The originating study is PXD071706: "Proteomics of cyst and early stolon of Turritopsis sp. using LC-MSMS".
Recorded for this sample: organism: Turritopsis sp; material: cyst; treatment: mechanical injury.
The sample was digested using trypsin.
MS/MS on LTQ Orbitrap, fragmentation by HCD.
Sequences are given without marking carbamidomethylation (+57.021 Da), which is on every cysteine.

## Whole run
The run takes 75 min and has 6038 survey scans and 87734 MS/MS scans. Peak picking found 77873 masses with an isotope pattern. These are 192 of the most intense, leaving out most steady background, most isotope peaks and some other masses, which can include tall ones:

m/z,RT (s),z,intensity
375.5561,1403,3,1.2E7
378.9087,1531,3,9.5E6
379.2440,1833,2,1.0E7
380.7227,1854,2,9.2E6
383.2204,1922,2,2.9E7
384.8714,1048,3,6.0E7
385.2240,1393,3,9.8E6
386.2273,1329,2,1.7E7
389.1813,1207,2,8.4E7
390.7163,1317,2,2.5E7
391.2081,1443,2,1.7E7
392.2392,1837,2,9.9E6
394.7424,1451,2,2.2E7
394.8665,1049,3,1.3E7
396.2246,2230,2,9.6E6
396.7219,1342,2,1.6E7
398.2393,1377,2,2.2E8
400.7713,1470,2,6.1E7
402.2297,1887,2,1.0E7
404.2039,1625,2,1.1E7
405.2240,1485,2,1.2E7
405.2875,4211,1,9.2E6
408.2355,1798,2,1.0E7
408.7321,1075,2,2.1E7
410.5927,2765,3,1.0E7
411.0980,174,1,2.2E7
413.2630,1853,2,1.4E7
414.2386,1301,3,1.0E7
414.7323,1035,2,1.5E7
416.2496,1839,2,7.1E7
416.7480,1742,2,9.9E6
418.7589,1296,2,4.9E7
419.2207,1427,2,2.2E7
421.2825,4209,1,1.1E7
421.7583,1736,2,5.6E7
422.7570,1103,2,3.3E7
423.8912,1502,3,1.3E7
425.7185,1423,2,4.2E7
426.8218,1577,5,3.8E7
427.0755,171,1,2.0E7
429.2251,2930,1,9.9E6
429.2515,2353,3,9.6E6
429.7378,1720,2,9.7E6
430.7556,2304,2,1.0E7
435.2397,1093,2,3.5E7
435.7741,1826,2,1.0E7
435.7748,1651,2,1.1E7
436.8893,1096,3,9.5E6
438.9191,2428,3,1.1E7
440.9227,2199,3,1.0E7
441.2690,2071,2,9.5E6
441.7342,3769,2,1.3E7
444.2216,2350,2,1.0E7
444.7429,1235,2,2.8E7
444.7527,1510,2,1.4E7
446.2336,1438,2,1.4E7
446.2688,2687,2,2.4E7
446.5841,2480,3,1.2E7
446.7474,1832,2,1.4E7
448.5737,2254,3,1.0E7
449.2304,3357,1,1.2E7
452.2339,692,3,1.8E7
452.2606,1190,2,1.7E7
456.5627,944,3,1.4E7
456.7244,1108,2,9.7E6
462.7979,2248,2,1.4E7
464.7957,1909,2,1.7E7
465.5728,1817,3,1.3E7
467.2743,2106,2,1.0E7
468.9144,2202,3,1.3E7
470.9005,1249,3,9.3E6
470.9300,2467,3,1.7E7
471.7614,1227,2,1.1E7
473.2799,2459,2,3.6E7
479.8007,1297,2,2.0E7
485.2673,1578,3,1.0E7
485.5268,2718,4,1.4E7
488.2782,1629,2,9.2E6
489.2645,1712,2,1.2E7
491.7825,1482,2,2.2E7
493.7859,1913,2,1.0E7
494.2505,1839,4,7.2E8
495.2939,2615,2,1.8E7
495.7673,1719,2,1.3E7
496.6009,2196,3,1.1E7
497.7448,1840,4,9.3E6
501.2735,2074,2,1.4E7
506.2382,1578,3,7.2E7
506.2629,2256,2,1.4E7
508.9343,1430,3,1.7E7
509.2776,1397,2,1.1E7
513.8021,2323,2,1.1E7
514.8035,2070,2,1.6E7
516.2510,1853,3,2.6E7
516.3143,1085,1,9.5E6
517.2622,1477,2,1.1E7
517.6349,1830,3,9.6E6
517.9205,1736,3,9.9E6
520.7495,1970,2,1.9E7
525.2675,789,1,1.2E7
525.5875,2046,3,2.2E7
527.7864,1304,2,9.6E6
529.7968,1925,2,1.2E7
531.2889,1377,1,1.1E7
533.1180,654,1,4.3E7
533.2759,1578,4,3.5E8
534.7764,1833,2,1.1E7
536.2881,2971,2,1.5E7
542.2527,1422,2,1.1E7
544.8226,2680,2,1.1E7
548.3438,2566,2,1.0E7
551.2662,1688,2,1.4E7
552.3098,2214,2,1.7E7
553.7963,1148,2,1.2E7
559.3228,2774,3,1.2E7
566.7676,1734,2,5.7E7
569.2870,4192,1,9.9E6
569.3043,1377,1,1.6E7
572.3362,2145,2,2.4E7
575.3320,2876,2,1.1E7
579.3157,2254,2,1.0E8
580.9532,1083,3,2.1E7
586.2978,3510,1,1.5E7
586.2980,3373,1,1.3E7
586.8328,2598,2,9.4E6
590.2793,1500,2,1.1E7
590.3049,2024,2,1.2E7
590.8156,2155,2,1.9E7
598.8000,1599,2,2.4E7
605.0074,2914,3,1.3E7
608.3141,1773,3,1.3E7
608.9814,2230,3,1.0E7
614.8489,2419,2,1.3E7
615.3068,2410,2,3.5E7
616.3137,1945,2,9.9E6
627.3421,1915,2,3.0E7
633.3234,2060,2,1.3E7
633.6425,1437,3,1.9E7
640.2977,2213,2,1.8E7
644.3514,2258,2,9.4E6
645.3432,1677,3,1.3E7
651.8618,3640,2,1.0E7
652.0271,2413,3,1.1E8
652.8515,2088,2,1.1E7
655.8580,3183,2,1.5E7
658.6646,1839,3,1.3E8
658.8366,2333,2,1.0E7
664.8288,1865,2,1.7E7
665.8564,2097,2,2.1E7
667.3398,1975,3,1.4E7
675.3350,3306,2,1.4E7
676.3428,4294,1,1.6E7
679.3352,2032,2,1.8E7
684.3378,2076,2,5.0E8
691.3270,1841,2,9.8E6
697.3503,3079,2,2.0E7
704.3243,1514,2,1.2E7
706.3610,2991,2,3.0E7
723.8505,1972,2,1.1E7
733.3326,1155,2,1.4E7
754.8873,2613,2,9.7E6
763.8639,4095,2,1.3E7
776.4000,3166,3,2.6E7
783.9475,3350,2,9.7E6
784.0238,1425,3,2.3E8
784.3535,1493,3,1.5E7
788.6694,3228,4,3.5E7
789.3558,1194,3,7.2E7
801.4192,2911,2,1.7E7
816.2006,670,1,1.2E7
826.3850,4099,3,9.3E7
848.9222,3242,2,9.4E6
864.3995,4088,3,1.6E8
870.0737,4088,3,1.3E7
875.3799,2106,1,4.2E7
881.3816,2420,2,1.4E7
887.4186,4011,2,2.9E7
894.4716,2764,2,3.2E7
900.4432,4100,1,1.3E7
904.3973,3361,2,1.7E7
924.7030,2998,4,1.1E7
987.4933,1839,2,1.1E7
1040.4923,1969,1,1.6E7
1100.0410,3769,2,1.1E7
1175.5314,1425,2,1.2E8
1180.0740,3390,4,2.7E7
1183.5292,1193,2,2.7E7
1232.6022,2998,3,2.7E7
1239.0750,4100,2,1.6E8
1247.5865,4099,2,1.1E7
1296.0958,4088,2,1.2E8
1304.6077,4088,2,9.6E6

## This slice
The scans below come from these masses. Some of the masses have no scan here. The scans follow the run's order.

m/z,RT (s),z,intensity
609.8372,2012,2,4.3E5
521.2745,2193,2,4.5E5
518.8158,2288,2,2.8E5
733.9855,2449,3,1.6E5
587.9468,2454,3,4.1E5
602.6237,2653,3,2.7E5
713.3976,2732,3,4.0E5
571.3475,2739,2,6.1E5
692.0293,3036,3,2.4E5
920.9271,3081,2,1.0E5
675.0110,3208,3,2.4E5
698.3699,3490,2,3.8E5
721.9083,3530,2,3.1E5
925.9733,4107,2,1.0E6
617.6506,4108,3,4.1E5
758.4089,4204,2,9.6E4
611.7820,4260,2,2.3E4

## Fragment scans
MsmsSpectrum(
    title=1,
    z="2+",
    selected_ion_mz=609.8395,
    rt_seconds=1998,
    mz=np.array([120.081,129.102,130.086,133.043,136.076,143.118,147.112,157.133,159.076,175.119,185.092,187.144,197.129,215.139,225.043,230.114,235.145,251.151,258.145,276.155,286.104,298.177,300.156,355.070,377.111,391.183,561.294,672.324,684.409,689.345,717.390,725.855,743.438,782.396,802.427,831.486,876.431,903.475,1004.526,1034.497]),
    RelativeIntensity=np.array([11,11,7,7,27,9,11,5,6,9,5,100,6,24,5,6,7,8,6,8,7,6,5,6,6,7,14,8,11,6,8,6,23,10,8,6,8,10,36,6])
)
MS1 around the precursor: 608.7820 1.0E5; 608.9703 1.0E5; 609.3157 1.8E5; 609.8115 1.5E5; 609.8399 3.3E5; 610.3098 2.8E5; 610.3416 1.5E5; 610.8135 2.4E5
Possible sequences: {"TITTLQGIDEK": "90%"}
Fragment ions: 129.102 [y1-H2O] | 130.086 [y1-NH3] | 147.112 [y1] | 187.144 [a2] | 197.129 [b2-H2O] | 215.139 [b2] | 258.145 [y2-H2O] | 276.155 [y2] | 298.177 [b3-H2O] | 391.183 [y3] | 561.294 [y5] | 672.324 [y6-NH3] | 689.345 [y6] | 802.427 [y7] | 903.475 [y8] | 1004.526 [y9]

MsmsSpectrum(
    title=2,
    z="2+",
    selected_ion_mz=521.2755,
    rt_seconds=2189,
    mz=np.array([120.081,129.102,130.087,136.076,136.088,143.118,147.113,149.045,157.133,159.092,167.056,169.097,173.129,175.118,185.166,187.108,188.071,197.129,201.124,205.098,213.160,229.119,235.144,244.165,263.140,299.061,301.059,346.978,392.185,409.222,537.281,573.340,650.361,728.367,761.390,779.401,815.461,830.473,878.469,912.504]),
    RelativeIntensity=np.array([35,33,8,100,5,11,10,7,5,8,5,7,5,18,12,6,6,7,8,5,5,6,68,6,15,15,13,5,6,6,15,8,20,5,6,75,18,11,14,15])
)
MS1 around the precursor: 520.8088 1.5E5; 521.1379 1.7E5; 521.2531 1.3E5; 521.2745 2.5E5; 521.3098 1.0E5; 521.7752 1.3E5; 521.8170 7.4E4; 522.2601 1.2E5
Possible sequences: {"YVEIQFSR": "99%"}
Fragment ions: 120.081 [imm(F)] | 136.076 [imm(Y)] | 175.118 [y1] | 201.124 [int. VE-CO] | 229.119 [int. VE] | 235.144 [a2] | 263.140 [b2] | 392.185 [b3] | 409.222 [y3] | 537.281 [y4] | 650.361 [y5] | 761.390 [y6-H2O] | 779.401 [y6] | 878.469 [y7]

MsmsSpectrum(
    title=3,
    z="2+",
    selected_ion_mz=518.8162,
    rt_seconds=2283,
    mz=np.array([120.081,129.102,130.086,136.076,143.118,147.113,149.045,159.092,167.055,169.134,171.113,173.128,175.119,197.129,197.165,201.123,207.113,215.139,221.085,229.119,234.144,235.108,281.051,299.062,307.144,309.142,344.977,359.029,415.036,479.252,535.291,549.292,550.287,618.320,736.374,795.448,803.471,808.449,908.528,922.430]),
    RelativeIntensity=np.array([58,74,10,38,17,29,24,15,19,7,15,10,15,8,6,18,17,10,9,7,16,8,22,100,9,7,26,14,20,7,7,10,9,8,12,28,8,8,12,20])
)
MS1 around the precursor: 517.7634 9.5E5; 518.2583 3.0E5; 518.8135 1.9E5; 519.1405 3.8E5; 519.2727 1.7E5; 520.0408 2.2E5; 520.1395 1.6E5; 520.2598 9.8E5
Possible sequences: {"KLFIGMLSK": "90%"}
Fragment ions: 120.081 [imm(F)] | 129.102 [y1-H2O] | 130.086 [y1-NH3] | 147.113 [y1] | 234.144 [y2] | 535.291 [y5] | 795.448 [y7] | 908.528 [y8]

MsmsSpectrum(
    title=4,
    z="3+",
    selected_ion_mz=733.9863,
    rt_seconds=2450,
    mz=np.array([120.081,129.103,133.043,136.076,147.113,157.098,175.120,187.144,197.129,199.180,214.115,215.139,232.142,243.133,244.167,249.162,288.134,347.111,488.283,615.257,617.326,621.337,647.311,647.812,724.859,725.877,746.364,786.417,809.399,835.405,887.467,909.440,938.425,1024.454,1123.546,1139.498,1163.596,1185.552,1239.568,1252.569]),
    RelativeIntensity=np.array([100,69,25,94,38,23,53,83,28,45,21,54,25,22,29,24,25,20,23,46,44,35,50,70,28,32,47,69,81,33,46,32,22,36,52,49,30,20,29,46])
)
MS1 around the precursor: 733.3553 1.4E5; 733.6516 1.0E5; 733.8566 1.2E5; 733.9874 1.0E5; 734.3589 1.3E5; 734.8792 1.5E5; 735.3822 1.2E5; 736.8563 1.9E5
Possible sequences: {"CKGPGDPSNFDDYEEEALR at M+1": "85%"}
Fragment ions: 120.081 [imm(F)] | 133.043 [a1] | 136.076 [imm(Y)] | 175.120 [y1] | 488.283 [y4] | 615.257 [b6] | 617.326 [y5] | 746.364 [y6] | 909.440 [y7] | 1024.454 [y8] | 1139.498 [y9]

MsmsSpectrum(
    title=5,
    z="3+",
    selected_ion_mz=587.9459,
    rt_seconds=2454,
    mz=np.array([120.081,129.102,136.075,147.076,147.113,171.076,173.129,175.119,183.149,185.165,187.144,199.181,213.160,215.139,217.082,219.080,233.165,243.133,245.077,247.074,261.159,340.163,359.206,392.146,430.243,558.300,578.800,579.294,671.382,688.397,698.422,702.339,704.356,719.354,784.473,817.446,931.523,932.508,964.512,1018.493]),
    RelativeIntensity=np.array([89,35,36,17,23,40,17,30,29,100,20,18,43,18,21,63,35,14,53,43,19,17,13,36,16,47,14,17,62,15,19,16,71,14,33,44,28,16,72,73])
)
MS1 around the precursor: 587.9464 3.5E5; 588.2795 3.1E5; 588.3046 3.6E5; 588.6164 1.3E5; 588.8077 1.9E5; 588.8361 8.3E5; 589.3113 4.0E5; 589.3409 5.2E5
Possible sequences: {"DMLGGNGVSDEYHVIR": "60%"}
Fragment ions: 136.075 [imm(Y)] | 175.119 [y1] | 219.080 [a2] | 247.074 [b2] | 578.800 [y10-H2O++] | 579.294 [y10-NH3++] | 1018.493 [y8]
Apparently also in the isolation window: DEFLIQASPR [z=2] - 245.077 [b2] | 359.206 [y3] | 392.146 [b3] | 430.243 [y4] | 558.300 [y5] | 671.382 [y6] | 784.473 [y7]

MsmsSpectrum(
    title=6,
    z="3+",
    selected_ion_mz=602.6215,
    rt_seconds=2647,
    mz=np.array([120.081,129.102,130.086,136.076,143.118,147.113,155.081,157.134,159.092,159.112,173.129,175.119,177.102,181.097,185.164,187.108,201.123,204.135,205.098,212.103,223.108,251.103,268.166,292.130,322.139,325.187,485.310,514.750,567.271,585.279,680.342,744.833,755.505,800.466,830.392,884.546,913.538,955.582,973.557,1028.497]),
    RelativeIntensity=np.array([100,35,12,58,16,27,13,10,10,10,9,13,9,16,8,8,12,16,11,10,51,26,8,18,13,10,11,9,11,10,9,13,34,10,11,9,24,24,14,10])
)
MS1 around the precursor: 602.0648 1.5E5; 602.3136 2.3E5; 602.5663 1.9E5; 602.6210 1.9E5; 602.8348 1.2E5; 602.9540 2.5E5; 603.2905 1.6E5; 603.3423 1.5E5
Possible sequences: {"FGIDMNTDHTLEEVGK": "85%"}
Fragment ions: 120.081 [imm(F)] | 129.102 [y1-H2O] | 130.086 [y1-NH3] | 147.113 [y1] | 177.102 [a2] | 187.108 [y2-NH3] | 204.135 [y2] | 205.098 [b2] | 744.833 [y13++]

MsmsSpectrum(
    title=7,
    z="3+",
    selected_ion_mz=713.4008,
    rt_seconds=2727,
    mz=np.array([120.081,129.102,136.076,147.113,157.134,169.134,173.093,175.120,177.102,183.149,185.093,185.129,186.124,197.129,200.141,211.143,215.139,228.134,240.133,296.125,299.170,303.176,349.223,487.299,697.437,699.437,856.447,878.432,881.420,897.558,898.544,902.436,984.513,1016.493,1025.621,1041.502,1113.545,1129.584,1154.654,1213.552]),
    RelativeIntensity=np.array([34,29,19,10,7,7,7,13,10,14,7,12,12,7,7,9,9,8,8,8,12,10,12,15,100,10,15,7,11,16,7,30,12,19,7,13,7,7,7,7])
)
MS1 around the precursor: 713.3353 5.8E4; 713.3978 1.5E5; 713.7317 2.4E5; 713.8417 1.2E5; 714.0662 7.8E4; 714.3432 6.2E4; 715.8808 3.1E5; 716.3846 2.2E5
Possible sequences: {"GFEKPSPIQEQSIPIALAGR": "90%"}
Fragment ions: 120.081 [imm(F)] | 157.134 [int. IA-CO] | 175.120 [y1] | 177.102 [a2] | 183.149 [int. PI-CO] | 185.093 [int. PS] | 185.129 [int. IA] | 211.143 [int. PI] | 303.176 [y3] | 349.223 [y7++] | 487.299 [y5] | 697.437 [y7] | 856.447 [b8] | 897.558 [y9] | 984.513 [b9] | 1025.621 [y10] | 1113.545 [b10] | 1154.654 [y11]

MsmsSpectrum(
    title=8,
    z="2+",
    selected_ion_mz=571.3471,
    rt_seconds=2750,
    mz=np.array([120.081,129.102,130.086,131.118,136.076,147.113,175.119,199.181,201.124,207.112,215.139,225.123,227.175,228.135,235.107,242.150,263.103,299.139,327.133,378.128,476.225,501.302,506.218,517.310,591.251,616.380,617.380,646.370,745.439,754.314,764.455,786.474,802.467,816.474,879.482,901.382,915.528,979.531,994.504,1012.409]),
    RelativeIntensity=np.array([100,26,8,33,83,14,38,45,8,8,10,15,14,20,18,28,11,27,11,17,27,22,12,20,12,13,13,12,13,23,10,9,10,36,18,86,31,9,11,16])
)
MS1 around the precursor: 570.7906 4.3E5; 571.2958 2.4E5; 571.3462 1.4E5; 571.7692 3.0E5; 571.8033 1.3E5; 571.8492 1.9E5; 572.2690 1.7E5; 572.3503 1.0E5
Possible sequences: {"LLEEALQVVK": "90%"}
Fragment ions: 129.102 [y1-H2O] | 130.086 [y1-NH3] | 147.113 [y1] | 199.181 [a2] | 227.175 [b2] | 786.474 [y7] | 879.482 [b8-NH3] | 915.528 [y8]

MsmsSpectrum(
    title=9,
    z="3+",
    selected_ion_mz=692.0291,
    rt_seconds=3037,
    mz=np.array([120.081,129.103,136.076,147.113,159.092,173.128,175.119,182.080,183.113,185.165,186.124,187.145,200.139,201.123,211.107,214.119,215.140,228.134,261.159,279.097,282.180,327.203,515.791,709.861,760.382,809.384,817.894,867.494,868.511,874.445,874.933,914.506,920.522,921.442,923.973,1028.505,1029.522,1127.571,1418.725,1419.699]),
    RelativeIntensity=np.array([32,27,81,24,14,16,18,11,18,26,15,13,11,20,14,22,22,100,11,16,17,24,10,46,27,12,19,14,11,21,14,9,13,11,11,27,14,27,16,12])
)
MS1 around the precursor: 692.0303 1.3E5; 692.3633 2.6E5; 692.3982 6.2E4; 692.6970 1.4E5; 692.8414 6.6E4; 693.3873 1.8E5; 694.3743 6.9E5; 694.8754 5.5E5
Possible sequences: {"LNVIDTPGHVDFTVEVYR": "90%"}
Fragment ions: 120.081 [imm(F)] | 136.076 [imm(Y)] | 173.128 [int. TV-CO] | 175.119 [y1] | 183.113 [int. TV-H2O] | 186.124 [int. NV-CO] | 200.139 [a2] | 201.123 [int. TV] | 211.107 [b2-NH3] | 214.119 [int. NV] | 228.134 [b2] | 327.203 [b3] | 709.861 [y12++] | 760.382 [y13++] | 809.384 [y14-NH3++] | 817.894 [y14++] | 874.445 [y15++] | 923.973 [y16++] | 1028.505 [y8] | 1127.571 [y9]

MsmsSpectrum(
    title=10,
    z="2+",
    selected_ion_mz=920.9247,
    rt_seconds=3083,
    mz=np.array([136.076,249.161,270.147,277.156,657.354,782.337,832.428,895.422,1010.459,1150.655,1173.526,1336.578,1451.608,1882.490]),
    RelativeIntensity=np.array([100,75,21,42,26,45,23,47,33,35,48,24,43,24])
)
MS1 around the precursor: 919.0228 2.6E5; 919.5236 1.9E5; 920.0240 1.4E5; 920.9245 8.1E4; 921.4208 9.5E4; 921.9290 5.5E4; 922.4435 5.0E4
Possible sequences: {"YIIDYYDIGDENGYK": "99%"}
Fragment ions: 136.076 [imm(Y)] | 249.161 [a2] | 277.156 [b2] | 782.337 [y7] | 895.422 [y8] | 1010.459 [y9] | 1336.578 [y11] | 1451.608 [y12]

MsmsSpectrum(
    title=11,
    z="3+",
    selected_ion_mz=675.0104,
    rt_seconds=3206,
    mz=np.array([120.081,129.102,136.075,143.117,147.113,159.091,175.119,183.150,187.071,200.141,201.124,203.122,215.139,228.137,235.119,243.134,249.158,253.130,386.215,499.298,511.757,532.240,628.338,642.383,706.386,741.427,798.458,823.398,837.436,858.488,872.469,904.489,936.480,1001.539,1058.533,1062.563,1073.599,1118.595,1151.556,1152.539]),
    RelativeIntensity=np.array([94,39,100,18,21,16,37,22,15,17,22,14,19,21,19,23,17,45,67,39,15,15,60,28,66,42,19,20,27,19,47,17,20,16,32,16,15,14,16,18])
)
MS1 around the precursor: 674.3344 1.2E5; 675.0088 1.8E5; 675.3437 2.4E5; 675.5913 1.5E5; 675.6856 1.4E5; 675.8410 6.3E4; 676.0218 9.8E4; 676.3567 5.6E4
Possible sequences: {"IHGLADVMQGEMIELPGGR": "99%"}
Fragment ions: 175.119 [y1] | 386.215 [y4] | 499.298 [y5] | 511.757 [b10++] | 628.338 [y6] | 706.386 [b7] | 741.427 [y7] | 837.436 [b8] | 872.469 [y8] | 1058.533 [y10] | 1151.556 [b11]

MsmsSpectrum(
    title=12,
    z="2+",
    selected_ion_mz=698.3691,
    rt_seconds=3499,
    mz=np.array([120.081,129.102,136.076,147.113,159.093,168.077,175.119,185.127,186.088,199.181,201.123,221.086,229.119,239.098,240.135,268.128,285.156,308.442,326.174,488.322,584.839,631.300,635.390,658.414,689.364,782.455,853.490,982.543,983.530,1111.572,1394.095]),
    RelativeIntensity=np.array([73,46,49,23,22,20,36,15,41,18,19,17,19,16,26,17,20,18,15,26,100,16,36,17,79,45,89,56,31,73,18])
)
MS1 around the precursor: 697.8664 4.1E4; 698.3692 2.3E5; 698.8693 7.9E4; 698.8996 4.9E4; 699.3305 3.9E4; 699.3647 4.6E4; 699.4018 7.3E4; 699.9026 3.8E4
Possible sequences: {"QGVEEAFFTLVR": "99%"}
Fragment ions: 120.081 [imm(F)] | 168.077 [b2-H2O] | 175.119 [y1] | 186.088 [b2] | 201.123 [int. VE-CO] | 229.119 [int. VE] | 268.128 [b3-NH3] | 285.156 [b3] | 488.322 [y4] | 635.390 [y5] | 689.364 [precursor-H2O++] | 782.455 [y6] | 853.490 [y7] | 982.543 [y8] | 1111.572 [y9]

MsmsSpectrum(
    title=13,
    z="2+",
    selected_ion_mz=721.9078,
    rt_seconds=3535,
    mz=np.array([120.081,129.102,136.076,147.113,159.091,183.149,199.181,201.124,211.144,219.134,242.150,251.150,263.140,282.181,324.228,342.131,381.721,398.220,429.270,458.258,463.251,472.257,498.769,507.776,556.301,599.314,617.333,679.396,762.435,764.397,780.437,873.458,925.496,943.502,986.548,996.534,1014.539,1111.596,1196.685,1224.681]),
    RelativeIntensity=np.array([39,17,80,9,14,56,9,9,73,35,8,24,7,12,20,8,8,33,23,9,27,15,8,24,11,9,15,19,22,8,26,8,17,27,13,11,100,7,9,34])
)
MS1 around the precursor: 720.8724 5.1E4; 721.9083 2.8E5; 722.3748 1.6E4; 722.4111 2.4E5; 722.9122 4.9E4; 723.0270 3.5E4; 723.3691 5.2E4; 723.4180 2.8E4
Possible sequences: {"IHFPLATYAPIIS": "99%"}
Fragment ions: 120.081 [imm(F)] | 136.076 [imm(Y)] | 183.149 [int. PL-CO] | 201.124 [y2-H2O] | 211.144 [int. PL] | 219.134 [y2] | 251.150 [b2] | 282.181 [int. PLA] | 324.228 [int. PII] | 381.721 [b7-H2O++] | 398.220 [b3] | 429.270 [y4] | 463.251 [b8-H2O++] | 472.257 [b8++] | 498.769 [b9-H2O++] | 507.776 [b9++] | 556.301 [b10++] | 617.333 [int. PLATYA] | 679.396 [b6] | 762.435 [b7-H2O] | 780.437 [b7] | 925.496 [b8-H2O] | 943.502 [b8] | 986.548 [a9] | 996.534 [b9-H2O] | 1014.539 [b9] | 1111.596 [b10] | 1196.685 [a11] | 1224.681 [b11]

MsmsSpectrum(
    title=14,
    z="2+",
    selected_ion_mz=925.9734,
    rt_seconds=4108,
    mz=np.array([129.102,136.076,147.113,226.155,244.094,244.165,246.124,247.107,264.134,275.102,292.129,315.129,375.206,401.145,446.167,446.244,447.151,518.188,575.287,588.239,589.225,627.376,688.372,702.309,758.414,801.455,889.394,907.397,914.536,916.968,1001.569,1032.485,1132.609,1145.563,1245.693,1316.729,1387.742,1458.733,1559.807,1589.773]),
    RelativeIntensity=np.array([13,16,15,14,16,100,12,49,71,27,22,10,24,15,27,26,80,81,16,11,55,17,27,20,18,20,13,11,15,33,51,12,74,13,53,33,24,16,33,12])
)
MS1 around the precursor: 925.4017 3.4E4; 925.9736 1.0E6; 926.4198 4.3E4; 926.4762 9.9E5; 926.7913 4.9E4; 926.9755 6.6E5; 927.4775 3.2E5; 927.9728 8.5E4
Possible sequences: {"QYGN(+0.98)AALMSLILEAMPK": "95%"}
Fragment ions: 129.102 [y1-H2O] | 136.076 [imm(Y)] | 147.113 [y1] | 226.155 [y2-H2O] | 244.094 [int. GN(+0.98)A] | 244.165 [y2] | 264.134 [a2] | 275.102 [b2-NH3] | 292.129 [b2] | 315.129 [int. GN(+0.98)AA] | 375.206 [y3] | 446.167 [b4-H2O] | 446.244 [y4] | 447.151 [b4-NH3] | 518.188 [b5-NH3] | 575.287 [y5] | 588.239 [b6-H2O] | 589.225 [b6-NH3] | 688.372 [y6] | 702.309 [b7-NH3] | 801.455 [y7] | 914.536 [y8] | 916.968 [precursor-H2O++] | 1001.569 [y9] | 1032.485 [b10-H2O] | 1132.609 [y10] | 1145.563 [b11-H2O] | 1245.693 [y11] | 1316.729 [y12] | 1458.733 [b14-H2O] | 1559.807 [y15] | 1589.773 [b15-H2O]

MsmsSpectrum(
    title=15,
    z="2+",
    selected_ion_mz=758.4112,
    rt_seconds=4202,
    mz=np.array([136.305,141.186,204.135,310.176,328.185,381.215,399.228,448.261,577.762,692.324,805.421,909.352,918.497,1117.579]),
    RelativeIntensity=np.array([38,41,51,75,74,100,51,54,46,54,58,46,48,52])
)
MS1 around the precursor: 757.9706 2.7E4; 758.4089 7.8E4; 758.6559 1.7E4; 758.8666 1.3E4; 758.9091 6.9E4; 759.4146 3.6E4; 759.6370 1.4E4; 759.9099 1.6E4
Possible sequences: {"(+42.01)-ALTAAQLLDELMGK": "99%"}
Fragment ions: 204.135 [y2] | 310.176 [b3-H2O] | 328.185 [b3] | 381.215 [b4-H2O] | 399.228 [b4] | 448.261 [y4] | 692.324 [y6] | 805.421 [y7] | 918.497 [y8] | 1117.579 [y10]

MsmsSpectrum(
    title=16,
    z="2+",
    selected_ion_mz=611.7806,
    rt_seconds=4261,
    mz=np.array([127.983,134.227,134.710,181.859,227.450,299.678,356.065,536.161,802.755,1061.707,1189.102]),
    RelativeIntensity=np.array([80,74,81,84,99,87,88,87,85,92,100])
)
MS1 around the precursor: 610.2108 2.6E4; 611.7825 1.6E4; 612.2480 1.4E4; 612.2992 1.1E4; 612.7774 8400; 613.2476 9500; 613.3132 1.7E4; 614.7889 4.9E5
Possible sequences: {"MSSDDNRIER": "60%"}
Fragment ions: 536.161 [b5]

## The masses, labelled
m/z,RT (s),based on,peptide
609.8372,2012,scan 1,TITTLQGIDEK
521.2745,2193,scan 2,YVEIQFSR
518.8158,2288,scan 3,KLFIGMLSK
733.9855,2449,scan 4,CKGPGDPSNFDDYEEEALR at M+1
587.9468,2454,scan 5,DMLGGNGVSDEYHVIR (uncertain)
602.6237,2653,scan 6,FGIDMNTDHTLEEVGK
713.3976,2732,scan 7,GFEKPSPIQEQSIPIALAGR
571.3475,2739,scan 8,LLEEALQVVK
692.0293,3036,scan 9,LNVIDTPGHVDFTVEVYR
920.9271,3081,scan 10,YIIDYYDIGDENGYK
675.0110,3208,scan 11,IHGLADVMQGEMIELPGGR
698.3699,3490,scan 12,QGVEEAFFTLVR
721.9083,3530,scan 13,IHFPLATYAPIIS
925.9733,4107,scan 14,QYGN(+0.98)AALMSLILEAMPK
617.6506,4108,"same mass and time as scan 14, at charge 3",QYGN(+0.98)AALMSLILEAMPK
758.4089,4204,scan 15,(+42.01)-ALTAAQLLDELMGK
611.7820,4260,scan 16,MSSDDNRIER (uncertain)